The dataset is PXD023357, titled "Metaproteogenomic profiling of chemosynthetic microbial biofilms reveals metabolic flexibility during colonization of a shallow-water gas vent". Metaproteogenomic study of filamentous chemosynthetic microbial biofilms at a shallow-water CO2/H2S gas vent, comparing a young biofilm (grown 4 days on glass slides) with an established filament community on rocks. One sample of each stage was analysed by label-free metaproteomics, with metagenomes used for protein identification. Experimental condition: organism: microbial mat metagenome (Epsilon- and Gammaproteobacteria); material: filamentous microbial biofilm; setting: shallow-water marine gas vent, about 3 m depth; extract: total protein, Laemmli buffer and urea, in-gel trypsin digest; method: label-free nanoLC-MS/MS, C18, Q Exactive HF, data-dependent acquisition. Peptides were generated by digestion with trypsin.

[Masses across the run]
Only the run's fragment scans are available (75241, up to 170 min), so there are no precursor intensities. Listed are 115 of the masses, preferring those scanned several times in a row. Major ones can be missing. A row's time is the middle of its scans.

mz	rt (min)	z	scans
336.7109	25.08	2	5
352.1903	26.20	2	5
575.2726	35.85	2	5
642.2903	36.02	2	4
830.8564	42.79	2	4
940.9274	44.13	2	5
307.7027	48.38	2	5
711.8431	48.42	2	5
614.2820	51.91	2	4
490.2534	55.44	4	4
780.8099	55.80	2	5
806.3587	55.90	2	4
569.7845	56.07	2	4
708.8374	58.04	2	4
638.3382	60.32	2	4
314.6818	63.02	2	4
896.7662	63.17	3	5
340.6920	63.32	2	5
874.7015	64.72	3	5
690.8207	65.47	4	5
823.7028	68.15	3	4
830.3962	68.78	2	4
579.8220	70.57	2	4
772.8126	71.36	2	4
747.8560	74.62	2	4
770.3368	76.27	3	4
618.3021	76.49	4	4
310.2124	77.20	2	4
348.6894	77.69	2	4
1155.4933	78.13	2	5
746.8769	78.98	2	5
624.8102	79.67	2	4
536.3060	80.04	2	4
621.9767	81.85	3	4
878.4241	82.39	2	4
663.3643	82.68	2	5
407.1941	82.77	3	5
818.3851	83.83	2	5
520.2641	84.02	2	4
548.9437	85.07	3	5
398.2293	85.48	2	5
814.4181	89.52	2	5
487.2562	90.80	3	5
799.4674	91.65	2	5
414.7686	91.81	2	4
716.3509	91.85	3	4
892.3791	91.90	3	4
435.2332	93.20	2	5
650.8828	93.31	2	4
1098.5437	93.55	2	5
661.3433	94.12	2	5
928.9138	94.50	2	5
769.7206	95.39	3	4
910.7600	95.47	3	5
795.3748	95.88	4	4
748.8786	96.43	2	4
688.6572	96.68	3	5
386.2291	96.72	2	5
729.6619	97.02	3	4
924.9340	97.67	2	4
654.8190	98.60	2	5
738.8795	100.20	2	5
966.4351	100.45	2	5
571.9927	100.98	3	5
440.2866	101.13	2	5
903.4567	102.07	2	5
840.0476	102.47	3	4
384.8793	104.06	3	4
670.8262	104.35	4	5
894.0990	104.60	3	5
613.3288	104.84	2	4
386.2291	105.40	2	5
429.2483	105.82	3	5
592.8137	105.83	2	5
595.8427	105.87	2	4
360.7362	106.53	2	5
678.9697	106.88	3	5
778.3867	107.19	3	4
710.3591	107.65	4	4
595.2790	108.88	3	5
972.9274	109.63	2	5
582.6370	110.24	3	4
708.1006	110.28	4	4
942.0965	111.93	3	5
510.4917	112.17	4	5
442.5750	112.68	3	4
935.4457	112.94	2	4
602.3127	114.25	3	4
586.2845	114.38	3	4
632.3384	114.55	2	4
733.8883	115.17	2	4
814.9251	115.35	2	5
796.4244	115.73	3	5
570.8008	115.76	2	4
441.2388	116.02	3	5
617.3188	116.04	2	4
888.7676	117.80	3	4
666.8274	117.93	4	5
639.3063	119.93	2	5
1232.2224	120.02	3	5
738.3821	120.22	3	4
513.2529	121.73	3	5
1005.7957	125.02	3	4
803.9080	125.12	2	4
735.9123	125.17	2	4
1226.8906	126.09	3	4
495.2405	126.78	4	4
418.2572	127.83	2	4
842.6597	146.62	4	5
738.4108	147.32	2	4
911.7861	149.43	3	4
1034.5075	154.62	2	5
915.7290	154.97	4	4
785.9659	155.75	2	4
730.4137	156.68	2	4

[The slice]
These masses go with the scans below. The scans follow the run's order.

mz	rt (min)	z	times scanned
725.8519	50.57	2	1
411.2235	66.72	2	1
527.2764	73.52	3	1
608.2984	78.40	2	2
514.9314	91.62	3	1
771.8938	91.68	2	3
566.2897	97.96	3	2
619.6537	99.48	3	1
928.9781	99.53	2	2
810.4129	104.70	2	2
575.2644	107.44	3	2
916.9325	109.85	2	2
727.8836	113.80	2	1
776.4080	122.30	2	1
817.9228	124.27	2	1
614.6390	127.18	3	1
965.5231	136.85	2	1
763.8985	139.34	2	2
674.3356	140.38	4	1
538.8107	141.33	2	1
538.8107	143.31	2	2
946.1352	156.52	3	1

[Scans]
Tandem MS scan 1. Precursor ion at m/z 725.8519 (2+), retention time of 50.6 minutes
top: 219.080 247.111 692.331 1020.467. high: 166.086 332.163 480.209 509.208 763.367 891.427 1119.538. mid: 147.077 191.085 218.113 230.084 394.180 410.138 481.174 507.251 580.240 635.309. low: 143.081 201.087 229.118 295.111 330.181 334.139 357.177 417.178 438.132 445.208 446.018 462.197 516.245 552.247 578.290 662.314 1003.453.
Rank 1: SMIVEQAGGASSTGR, 99%
Marked peaks: 507.251 y5, 578.290 y6, 635.309 y7, 692.331 y8, 763.367 y9, 891.427 y10, 1020.467 y11, 1119.538 y12, 219.080 b2, 332.163 b3, 191.085 a2, 229.118 internal-VE, 357.177 internal-VEQ

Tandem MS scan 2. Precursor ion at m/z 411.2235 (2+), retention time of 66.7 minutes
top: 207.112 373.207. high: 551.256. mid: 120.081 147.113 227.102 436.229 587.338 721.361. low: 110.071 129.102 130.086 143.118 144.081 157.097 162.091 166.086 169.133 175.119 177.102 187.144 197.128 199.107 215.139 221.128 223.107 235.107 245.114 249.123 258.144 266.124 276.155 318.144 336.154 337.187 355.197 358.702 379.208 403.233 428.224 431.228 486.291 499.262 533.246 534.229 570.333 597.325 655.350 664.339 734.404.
Rank 1: SFTLPEK, 95%
Marked peaks: 147.113 y1, 276.155 y2, 373.207 y3, 486.291 y4, 587.338 y5, 734.404 y6, 235.107 b2, 336.154 b3, 129.102 y1-18, 130.086 y1-17, 258.144 y2-18, 355.197 y3-18, 358.702 y6-18^2, 318.144 b3-18, 431.228 b4-18, 207.112 a2, 187.144 internal-TL-28, 197.128 internal-TL-18, 199.107 internal-PE-28, 215.139 internal-TL, 221.128 internal-FT-28, 227.102 internal-PE, 249.123 internal-FT, 120.081 immonium F

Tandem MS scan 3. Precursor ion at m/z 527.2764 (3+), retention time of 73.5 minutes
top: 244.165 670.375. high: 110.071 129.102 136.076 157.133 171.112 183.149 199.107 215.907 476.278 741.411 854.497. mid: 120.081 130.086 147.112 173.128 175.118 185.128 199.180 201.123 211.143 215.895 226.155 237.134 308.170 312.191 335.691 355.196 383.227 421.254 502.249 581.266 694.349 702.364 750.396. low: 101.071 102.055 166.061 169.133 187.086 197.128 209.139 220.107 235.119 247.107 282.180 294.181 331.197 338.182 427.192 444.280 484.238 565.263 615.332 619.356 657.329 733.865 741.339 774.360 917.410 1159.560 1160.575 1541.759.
Rank 1: LAVHPTMQSIEEPK, 99%
Marked peaks: 147.112 y1, 244.165 y2, 502.249 y4, 615.332 y5, 308.170 y5^2, 702.364 y6, 1159.560 y10, 733.865 y13^2, 185.128 b2, 421.254 b4, 619.356 b6, 750.396 b7, 129.102 y1-18, 130.086 y1-17, 226.155 y2-18, 355.196 y3-18, 484.238 y4-18, 157.133 a2, 101.071 immonium Q, 102.055 immonium E, 110.071 immonium H

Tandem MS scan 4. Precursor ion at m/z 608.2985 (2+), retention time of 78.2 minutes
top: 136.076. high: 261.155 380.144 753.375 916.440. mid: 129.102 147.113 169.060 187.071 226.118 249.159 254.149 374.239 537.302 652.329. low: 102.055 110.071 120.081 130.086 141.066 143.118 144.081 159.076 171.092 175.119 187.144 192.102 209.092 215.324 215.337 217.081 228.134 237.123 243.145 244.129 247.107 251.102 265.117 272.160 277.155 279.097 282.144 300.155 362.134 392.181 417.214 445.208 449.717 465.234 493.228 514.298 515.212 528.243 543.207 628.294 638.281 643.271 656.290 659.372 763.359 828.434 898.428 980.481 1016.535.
Rank 1: EGIYTDYINK, 99%
Marked peaks: 147.113 y1, 261.155 y2, 374.239 y3, 537.302 y4, 652.329 y5, 753.375 y6, 916.440 y7, 187.071 b2, 300.155 b3, 129.102 y1-18, 130.086 y1-17, 243.145 y2-18, 244.129 y2-17, 898.428 y7-18, 449.717 y7-18^2, 169.060 b2-18, 282.144 b3-18, 445.208 b4-18, 102.055 a1, 159.076 a2, 272.160 a3, 217.081 internal-TD, 228.134 internal-IN, 237.123 internal-YT-28, 247.107 internal-YT-18, 249.159 internal-IY-28, 251.102 internal-DY-28, 265.117 internal-YT, 277.155 internal-IY, 279.097 internal-DY, 362.134 internal-YTD-18, 380.144 internal-YTD, 392.181 internal-DYI, 493.228 internal-IYTD, 543.207 internal-YTDY, 136.076 immonium Y

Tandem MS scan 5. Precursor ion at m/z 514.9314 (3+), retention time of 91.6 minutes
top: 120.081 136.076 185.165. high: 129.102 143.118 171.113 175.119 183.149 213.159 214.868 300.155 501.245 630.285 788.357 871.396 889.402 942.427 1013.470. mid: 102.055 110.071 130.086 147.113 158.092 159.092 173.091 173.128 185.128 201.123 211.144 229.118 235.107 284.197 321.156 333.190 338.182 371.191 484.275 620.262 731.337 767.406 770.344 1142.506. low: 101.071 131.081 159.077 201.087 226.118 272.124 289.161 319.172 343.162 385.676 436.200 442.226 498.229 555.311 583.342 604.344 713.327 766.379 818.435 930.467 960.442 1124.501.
Rank 1: VLAVEAATGTEYYR, 99%
Marked peaks: 175.119 y1, 338.182 y2, 501.245 y3, 630.285 y4, 731.337 y5, 788.357 y6, 889.402 y7, 960.442 y8, 213.159 b2, 284.197 b3, 583.342 b6, 158.092 y1-17, 321.156 y2-17, 713.327 y5-18, 770.344 y6-18, 385.676 y6-18^2, 871.396 y7-18, 436.200 y7-18^2, 942.427 y8-18, 1013.470 y9-18, 1142.506 y10-18, 185.165 a2, 131.081 internal-TG-28, 143.118 internal-AV-28, 159.077 internal-TG, 171.113 internal-AV, 173.091 internal-AT, 185.128 internal-LA, 201.087 internal-EA, 201.123 internal-VE-28, 229.118 internal-VE, 272.124 internal-EAA, 300.155 internal-AVE, 371.191 internal-AVEA, 102.055 immonium E, 136.076 immonium Y

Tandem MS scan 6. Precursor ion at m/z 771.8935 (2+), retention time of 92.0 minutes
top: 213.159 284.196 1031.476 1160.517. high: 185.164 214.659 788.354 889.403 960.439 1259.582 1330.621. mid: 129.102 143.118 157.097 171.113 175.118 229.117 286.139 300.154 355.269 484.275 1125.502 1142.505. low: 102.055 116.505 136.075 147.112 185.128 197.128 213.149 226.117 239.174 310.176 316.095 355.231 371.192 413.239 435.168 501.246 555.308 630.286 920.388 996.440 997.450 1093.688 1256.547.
Same neutral mass as scan 5, at another charge and at about the same time. Recurring here: that scan's b2, b3, y1, y3, y4, y6, y7 and y8.
Rank 1: VLAVEAATGTEYYR, 99%
Marked peaks: 175.118 y1, 501.246 y3, 630.286 y4, 788.354 y6, 889.403 y7, 960.439 y8, 1031.476 y9, 1160.517 y10, 1259.582 y11, 1330.621 y12, 213.159 b2, 284.196 b3, 1142.505 y10-18, 185.164 a2, 143.118 internal-AV-28, 171.113 internal-AV, 185.128 internal-LA, 229.117 internal-VE, 300.154 internal-AVE, 371.192 internal-AVEA, 413.239 internal-LAVE, 102.055 immonium E, 136.075 immonium Y

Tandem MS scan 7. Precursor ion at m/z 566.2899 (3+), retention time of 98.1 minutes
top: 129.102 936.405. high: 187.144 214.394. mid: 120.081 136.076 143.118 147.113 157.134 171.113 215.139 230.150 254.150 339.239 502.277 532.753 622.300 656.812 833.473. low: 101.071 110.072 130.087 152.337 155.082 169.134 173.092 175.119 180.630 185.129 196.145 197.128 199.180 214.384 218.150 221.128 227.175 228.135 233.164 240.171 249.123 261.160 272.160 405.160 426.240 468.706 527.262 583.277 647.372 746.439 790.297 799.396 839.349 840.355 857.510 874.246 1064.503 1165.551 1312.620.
Rank 1: VATIFTKPGC[+57.0215]PFC[+57.0215]AK, 99%
Marked peaks: 147.113 y1, 218.150 y2, 622.300 y5, 839.349 y7, 936.405 y8, 468.706 y8^2, 1064.503 y9, 532.753 y9^2, 1165.551 y10, 583.277 y10^2, 1312.620 y11, 656.812 y11^2, 799.396 y14^2, 171.113 b2, 272.160 b3, 129.102 y1-18, 130.087 y1-17, 254.150 b3-18, 143.118 a2, 155.082 internal-PG, 173.092 internal-AT, 187.144 internal-TI-28, 197.128 internal-TI-18, 215.139 internal-TI, 221.128 internal-FT-28, 230.150 internal-TK, 233.164 internal-IF-28, 249.123 internal-FT, 261.160 internal-IF, 405.160 internal-C[+57.0215]PF, 120.081 immonium F, 840.355 y7 M+1

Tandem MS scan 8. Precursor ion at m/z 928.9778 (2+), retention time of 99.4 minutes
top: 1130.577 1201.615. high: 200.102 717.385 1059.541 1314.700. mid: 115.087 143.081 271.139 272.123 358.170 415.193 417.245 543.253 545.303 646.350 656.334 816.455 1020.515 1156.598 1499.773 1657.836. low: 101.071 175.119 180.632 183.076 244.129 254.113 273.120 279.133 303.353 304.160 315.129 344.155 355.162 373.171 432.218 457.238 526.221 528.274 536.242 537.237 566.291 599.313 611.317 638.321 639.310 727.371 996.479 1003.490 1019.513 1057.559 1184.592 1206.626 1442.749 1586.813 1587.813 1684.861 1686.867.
Rank 1: AQASGQLAAENVATQLER, 99%
Marked peaks: 175.119 y1, 304.160 y2, 417.245 y3, 545.303 y4, 646.350 y5, 717.385 y6, 816.455 y7, 1059.541 y9, 1130.577 y10, 1201.615 y11, 1314.700 y12, 1442.749 y13, 1499.773 y14, 1586.813 y15, 1657.836 y16, 200.102 b2, 271.139 b3, 358.170 b4, 415.193 b5, 543.253 b6, 656.334 b7, 727.371 b8, 528.274 y4-17, 1184.592 y11-17, 183.076 b2-17, 254.113 b3-17, 526.221 b6-17, 638.321 b7-18, 639.310 b7-17, 115.087 internal-AA-28, 143.081 internal-AA, 272.123 internal-AAE, 273.120 internal-SGQ, 315.129 internal-AEN, 344.155 internal-QASG, 101.071 immonium Q, 1587.813 y15 M+1

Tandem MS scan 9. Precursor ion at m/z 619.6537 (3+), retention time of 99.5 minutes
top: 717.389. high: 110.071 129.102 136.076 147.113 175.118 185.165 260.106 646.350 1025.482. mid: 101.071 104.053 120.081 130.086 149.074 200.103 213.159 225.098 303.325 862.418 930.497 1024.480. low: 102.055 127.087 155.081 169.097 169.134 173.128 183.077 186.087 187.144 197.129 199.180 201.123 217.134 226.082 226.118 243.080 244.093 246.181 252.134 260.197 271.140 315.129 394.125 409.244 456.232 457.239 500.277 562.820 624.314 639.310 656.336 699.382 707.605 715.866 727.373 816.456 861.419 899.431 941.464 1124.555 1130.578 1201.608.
Same neutral mass as scan 8, in a different charge state and at about the same time. Shared peaks include that scan's b7, b8, y1, y5, y6, y7, y10 and y11.
Rank 1: AQASGQLAAENVATQLER, 99%
Marked peaks: 175.118 y1, 646.350 y5, 717.389 y6, 816.456 y7, 930.497 y8, 1130.578 y10, 1201.608 y11, 200.103 b2, 271.140 b3, 656.336 b7, 727.373 b8, 699.382 y6-18, 457.239 y8-17^2, 183.077 b2-17, 639.310 b7-17, 315.129 internal-AEN, 101.071 immonium Q, 102.055 immonium E

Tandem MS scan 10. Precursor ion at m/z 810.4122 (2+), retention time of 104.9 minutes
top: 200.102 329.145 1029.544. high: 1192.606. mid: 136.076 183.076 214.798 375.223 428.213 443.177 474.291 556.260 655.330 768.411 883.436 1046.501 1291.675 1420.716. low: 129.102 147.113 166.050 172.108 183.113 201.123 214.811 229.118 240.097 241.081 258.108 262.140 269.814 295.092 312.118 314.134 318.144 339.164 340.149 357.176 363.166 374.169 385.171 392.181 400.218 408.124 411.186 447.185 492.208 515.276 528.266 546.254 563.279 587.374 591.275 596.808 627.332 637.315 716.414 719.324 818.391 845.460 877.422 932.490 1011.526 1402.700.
Rank 1: AQEVYPSEELVLDK, 99%
Marked peaks: 147.113 y1, 262.140 y2, 375.223 y3, 474.291 y4, 587.374 y5, 716.414 y6, 845.460 y7, 932.490 y8, 1029.544 y9, 515.276 y9^2, 1192.606 y10, 596.808 y10^2, 1291.675 y11, 1420.716 y12, 200.102 b2, 329.145 b3, 428.213 b4, 591.275 b5, 129.102 y1-18, 1011.526 y9-18, 1402.700 y12-18, 183.076 b2-17, 312.118 b3-17, 411.186 b4-17, 172.108 a2, 400.218 a4, 563.279 a5, 201.123 internal-EV-28, 229.118 internal-EV, 240.097 internal-QE-18, 258.108 internal-QE, 314.134 internal-PSE, 339.164 internal-QEV-18, 357.176 internal-QEV, 374.169 internal-EVY-18, 392.181 internal-EVY, 443.177 internal-PSEE, 556.260 internal-PSEEL, 655.330 internal-PSEELV, 136.076 immonium Y

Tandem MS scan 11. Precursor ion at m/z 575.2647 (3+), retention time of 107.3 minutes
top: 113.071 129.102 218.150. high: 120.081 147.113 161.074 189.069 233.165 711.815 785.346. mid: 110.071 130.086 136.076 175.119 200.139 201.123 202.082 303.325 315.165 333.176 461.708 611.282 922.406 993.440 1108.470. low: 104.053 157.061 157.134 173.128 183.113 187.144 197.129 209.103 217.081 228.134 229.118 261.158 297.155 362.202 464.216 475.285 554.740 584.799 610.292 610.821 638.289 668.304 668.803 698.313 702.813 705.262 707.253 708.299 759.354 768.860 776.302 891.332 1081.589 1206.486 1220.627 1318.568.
Rank 1: GMLSNLDAHSSFMDAK, 99%
Marked peaks: 147.113 y1, 218.150 y2, 333.176 y3, 464.216 y4, 611.282 y5, 698.313 y6, 785.346 y7, 922.406 y8, 461.708 y8^2, 993.440 y9, 1108.470 y10, 554.740 y10^2, 668.304 y12^2, 711.815 y13^2, 189.069 b2, 129.102 y1-18, 130.086 y1-17, 200.139 y2-18, 201.123 y2-17, 315.165 y3-18, 1318.568 y12-17, 702.813 y13-18^2, 759.354 y14-18^2, 161.074 a2, 202.082 internal-SN, 209.103 internal-AH, 228.134 internal-NL, 229.118 internal-LD, 104.053 immonium M, 110.071 immonium H, 120.081 immonium F, 668.803 y12^2 M+1

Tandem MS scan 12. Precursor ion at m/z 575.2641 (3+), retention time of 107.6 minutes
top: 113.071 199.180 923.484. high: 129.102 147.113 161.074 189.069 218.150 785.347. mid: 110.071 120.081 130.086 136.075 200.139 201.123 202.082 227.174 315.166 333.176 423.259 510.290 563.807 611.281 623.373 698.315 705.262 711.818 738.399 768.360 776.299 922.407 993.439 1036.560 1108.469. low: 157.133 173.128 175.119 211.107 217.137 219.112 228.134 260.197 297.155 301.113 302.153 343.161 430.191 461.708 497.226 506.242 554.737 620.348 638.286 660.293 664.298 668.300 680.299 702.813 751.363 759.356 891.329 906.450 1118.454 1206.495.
Same precursor as scan 11 and at about the same time. The peaks in common include that scan's y7, y8, y8^2, y9, y10, y10^2, y12^2 and y13^2.
Rank 1: GMLSNLDAHSSFMDAK, 99%
Marked peaks: 147.113 y1, 218.150 y2, 333.176 y3, 611.281 y5, 698.315 y6, 785.347 y7, 922.407 y8, 461.708 y8^2, 993.439 y9, 497.226 y9^2, 1108.469 y10, 554.737 y10^2, 668.300 y12^2, 711.818 y13^2, 768.360 y14^2, 189.069 b2, 302.153 b3, 129.102 y1-18, 130.086 y1-17, 200.139 y2-18, 201.123 y2-17, 315.166 y3-18, 680.299 y6-18, 702.813 y13-18^2, 759.356 y14-18^2, 161.074 a2, 202.082 internal-SN, 228.134 internal-NL, 343.161 internal-NLD, 430.191 internal-SNLD, 110.071 immonium H, 120.081 immonium F

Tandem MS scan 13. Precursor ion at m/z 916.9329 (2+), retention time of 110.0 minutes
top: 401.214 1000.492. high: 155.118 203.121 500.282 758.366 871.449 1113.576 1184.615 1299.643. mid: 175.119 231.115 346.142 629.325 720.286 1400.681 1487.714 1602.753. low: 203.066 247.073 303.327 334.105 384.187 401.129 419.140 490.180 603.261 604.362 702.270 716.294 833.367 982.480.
Rank 1: VMDSTDALELES[+27.9949]IPER, 90%
Marked peaks: 175.119 y1, 401.214 y3, 629.325 y5, 758.366 y6, 871.449 y7, 1000.492 y8, 1113.576 y9, 1184.615 y10, 1299.643 y11, 1400.681 y12, 1487.714 y13, 1602.753 y14, 231.115 b2, 346.142 b3, 720.286 b7, 833.367 b8, 384.187 y3-17, 982.480 y8-18, 702.270 b7-18, 203.121 a2, 203.066 internal-DS, 247.073 internal-MD, 334.105 internal-MDS, 419.140 internal-DSTD

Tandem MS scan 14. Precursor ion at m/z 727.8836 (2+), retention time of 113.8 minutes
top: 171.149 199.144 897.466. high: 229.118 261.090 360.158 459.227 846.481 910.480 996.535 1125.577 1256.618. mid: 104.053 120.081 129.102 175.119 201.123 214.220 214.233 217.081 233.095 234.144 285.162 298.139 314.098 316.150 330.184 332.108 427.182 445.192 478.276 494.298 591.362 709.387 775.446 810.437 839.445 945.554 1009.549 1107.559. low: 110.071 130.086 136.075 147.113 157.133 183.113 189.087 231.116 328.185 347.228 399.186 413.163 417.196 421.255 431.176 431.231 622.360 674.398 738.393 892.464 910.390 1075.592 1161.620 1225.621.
Rank 1: VVMEVSTSQFLSK, 99%
Marked peaks: 147.113 y1, 234.144 y2, 347.228 y3, 494.298 y4, 622.360 y5, 709.387 y6, 810.437 y7, 897.466 y8, 996.535 y9, 1125.577 y10, 1256.618 y11, 199.144 b2, 330.184 b3, 459.227 b4, 129.102 y1-18, 130.086 y1-17, 1107.559 y10-18, 171.149 a2, 431.231 a4, 183.113 internal-LS-18, 189.087 internal-ST, 201.123 internal-LS, 229.118 internal-EV, 231.116 internal-VM, 233.095 internal-ME-28, 261.090 internal-ME, 298.139 internal-EVS-18, 316.150 internal-EVS, 360.158 internal-VME, 417.196 internal-EVST, 104.053 immonium M, 120.081 immonium F

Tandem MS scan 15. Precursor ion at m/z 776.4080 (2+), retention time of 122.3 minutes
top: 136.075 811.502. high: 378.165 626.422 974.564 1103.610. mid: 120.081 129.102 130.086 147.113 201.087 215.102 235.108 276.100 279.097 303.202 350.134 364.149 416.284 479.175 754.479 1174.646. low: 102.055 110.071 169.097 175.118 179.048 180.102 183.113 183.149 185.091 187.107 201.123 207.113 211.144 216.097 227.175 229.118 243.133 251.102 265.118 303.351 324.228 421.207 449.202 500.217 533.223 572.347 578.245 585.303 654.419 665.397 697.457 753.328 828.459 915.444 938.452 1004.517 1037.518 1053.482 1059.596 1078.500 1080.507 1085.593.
Rank 1: VDYAEYGGAPLLGVK, 99%
Marked peaks: 147.113 y1, 303.202 y3, 416.284 y4, 626.422 y6, 697.457 y7, 754.479 y8, 811.502 y9, 974.564 y10, 1103.610 y11, 1174.646 y12, 215.102 b2, 378.165 b3, 449.202 b4, 578.245 b5, 129.102 y1-18, 130.086 y1-17, 1085.593 y11-18, 187.107 a2, 421.207 a4, 169.097 internal-AP, 183.149 internal-PL-28, 201.087 internal-AE, 207.113 internal-YA-28, 211.144 internal-PL, 227.175 internal-LL, 235.108 internal-YA, 251.102 internal-DY-28, 279.097 internal-DY, 324.228 internal-PLL, 350.134 internal-DYA, 364.149 internal-YAE, 479.175 internal-DYAE, 102.055 immonium E, 136.075 immonium Y

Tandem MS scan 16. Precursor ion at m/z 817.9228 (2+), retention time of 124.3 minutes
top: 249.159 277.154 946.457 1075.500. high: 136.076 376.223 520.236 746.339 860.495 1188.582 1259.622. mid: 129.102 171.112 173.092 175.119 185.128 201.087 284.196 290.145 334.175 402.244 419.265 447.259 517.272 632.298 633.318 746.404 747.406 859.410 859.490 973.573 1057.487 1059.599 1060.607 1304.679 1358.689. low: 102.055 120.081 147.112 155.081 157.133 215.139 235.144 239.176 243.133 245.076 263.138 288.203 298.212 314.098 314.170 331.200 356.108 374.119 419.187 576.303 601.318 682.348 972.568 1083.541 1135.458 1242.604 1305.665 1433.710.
Rank 1: unidentified

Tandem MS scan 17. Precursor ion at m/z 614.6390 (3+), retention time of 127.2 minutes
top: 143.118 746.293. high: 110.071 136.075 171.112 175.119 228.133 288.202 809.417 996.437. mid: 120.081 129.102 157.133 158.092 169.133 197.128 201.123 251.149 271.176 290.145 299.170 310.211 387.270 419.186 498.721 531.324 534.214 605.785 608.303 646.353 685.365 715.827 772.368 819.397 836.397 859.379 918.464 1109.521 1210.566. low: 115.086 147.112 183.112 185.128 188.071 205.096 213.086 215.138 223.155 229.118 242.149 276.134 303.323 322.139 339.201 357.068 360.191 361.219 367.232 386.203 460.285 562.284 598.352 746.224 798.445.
Rank 1: GLGALGYTLHLPDDEDR, 99%
Marked peaks: 175.119 y1, 290.145 y2, 419.186 y3, 534.214 y4, 746.293 y6, 859.379 y7, 996.437 y8, 498.721 y8^2, 1109.521 y9, 1210.566 y10, 605.785 y10^2, 715.827 y12^2, 772.368 y13^2, 836.397 y15^2, 171.112 b2, 228.133 b3, 299.170 b4, 158.092 y1-17, 143.118 a2, 271.176 a4, 157.133 internal-AL-28, 185.128 internal-AL, 197.128 internal-TL-18, 213.086 internal-PD, 215.138 internal-TL, 223.155 internal-LH-28, 242.149 internal-LGA, 251.149 internal-LH, 322.139 internal-GYT, 110.071 immonium H, 136.075 immonium Y

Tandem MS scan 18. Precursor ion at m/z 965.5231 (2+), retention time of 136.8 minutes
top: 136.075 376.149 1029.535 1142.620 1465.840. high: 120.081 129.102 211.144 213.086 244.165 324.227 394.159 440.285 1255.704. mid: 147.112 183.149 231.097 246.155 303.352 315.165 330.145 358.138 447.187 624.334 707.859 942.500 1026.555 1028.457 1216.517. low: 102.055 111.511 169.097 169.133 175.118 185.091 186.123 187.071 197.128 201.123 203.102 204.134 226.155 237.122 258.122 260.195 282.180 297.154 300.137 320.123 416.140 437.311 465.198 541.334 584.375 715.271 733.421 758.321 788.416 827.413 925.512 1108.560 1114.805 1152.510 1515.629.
Rank 1: ETYAPLLISC[+57.0215]IQTPVPK, 99%
Marked peaks: 147.112 y1, 244.165 y2, 440.285 y4, 541.334 y5, 942.500 y8, 1029.535 y9, 1142.620 y10, 1255.704 y11, 1465.840 y13, 733.421 y13^2, 231.097 b2, 394.159 b3, 465.198 b4, 788.416 b7, 129.102 y1-18, 226.155 y2-18, 213.086 b2-18, 376.149 b3-18, 447.187 b4-18, 102.055 a1, 203.102 a2, 169.097 internal-AP, 169.133 internal-PV-28, 183.149 internal-PL-28, 197.128 internal-PV, 201.123 internal-IS, 211.144 internal-PL, 282.180 internal-APL, 324.227 internal-PLL, 437.311 internal-PLLI, 136.075 immonium Y

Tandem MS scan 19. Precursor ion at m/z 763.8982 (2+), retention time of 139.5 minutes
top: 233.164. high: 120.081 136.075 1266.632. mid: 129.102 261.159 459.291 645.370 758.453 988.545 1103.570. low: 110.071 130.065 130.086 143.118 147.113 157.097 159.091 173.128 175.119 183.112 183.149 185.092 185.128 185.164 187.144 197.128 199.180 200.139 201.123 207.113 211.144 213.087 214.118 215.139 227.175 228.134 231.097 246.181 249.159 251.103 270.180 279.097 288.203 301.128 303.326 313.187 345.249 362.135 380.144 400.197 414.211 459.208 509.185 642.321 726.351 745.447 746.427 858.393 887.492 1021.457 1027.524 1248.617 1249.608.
Rank 1: FIYDTEIWNVVK, 99%
Marked peaks: 147.113 y1, 246.181 y2, 345.249 y3, 459.291 y4, 645.370 y5, 758.453 y6, 887.492 y7, 988.545 y8, 1103.570 y9, 1266.632 y10, 261.159 b2, 129.102 y1-18, 130.086 y1-17, 1248.617 y10-18, 1249.608 y10-17, 233.164 a2, 213.087 internal-TE-18, 214.118 internal-NV, 231.097 internal-TE, 251.103 internal-YD-28, 279.097 internal-YD, 301.128 internal-WN, 313.187 internal-NVV, 362.135 internal-YDT-18, 380.144 internal-YDT, 400.197 internal-WNV, 414.211 internal-IWN, 459.208 internal-DTEI, 509.185 internal-YDTE, 120.081 immonium F, 136.075 immonium Y, 159.091 immonium W

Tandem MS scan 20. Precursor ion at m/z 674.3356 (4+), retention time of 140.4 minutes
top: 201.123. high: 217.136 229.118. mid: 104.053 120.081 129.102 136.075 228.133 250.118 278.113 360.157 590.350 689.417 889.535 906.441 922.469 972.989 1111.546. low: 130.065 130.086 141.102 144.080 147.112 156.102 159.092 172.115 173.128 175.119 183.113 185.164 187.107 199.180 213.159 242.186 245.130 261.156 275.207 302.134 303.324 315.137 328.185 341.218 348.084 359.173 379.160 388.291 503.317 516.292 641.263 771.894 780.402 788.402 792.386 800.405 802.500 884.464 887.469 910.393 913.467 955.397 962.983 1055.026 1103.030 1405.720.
Rank 1: unassigned

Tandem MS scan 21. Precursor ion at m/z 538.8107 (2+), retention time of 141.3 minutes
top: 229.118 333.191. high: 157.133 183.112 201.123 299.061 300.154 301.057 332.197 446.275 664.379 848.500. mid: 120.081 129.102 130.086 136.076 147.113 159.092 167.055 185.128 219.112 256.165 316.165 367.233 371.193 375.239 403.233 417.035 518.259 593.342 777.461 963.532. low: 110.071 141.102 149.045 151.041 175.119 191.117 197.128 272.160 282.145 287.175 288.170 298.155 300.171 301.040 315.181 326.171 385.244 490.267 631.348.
Rank 1: LDAIAFIWK, 70%; else LDAIAFLWK, 30%
Marked peaks for the leading candidate: 147.113 y1, 333.191 y2, 446.275 y3, 593.342 y4, 664.379 y5, 777.461 y6, 848.500 y7, 963.532 y8, 229.118 b2, 300.154 b3, 631.348 b6, 129.102 y1-18, 130.086 y1-17, 315.181 y2-18, 316.165 y2-17, 282.145 b3-18, 201.123 a2, 272.160 a3, 157.133 internal-AI-28, 185.128 internal-AI, 191.117 internal-AF-28, 219.112 internal-AF, 256.165 internal-AIA, 300.171 internal-IW, 332.197 internal-IAF, 371.193 internal-DAIA, 403.233 internal-AIAF, 120.081 immonium F, 159.092 immonium W

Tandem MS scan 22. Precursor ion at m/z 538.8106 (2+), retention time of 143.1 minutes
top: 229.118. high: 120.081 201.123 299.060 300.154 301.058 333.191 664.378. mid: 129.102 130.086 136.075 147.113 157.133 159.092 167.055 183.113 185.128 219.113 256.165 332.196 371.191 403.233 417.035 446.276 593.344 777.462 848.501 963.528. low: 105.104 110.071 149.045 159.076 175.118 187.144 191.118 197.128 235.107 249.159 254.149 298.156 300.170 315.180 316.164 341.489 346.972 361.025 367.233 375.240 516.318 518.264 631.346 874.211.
Rank 1: LDAIAFIWK, 70%; else LDAIAFLWK, 30%
Marked peaks for the leading candidate: 147.113 y1, 333.191 y2, 446.276 y3, 593.344 y4, 664.378 y5, 777.462 y6, 848.501 y7, 963.528 y8, 229.118 b2, 300.154 b3, 631.346 b6, 129.102 y1-18, 130.086 y1-17, 315.180 y2-18, 316.164 y2-17, 201.123 a2, 157.133 internal-AI-28, 185.128 internal-AI, 191.118 internal-AF-28, 219.113 internal-AF, 256.165 internal-AIA, 300.170 internal-IW, 332.196 internal-IAF, 371.191 internal-DAIA, 403.233 internal-AIAF, 120.081 immonium F, 159.092 immonium W

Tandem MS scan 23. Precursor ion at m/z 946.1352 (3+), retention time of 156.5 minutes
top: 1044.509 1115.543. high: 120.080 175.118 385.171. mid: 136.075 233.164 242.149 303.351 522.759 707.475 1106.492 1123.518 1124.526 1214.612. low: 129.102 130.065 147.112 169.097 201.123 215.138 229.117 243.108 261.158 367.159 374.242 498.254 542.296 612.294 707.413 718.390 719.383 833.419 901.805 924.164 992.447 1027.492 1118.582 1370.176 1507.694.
Rank 1: not identified

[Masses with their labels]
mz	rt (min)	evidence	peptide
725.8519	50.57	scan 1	SMIVEQAGGASSTGR
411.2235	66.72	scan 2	SFTLPEK
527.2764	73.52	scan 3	LAVHPTMQSIEEPK
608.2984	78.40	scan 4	EGIYTDYINK
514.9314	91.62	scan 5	VLAVEAATGTEYYR
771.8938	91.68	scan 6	VLAVEAATGTEYYR
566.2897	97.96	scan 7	VATIFTKPGC[+57.0215]PFC[+57.0215]AK
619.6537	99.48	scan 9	AQASGQLAAENVATQLER
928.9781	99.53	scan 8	AQASGQLAAENVATQLER
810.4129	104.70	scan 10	AQEVYPSEELVLDK
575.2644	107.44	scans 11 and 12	GMLSNLDAHSSFMDAK
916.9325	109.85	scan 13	VMDSTDALELES[+27.9949]IPER
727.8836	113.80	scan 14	VVMEVSTSQFLSK
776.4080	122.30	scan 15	VDYAEYGGAPLLGVK
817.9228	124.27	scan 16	unassigned
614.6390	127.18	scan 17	GLGALGYTLHLPDDEDR
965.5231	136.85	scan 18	ETYAPLLISC[+57.0215]IQTPVPK
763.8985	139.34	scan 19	FIYDTEIWNVVK
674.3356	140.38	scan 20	unassigned
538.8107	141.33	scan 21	LDAIAFIWK (I or L uncertain)
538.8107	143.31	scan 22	LDAIAFIWK (I or L uncertain)
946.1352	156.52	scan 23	unassigned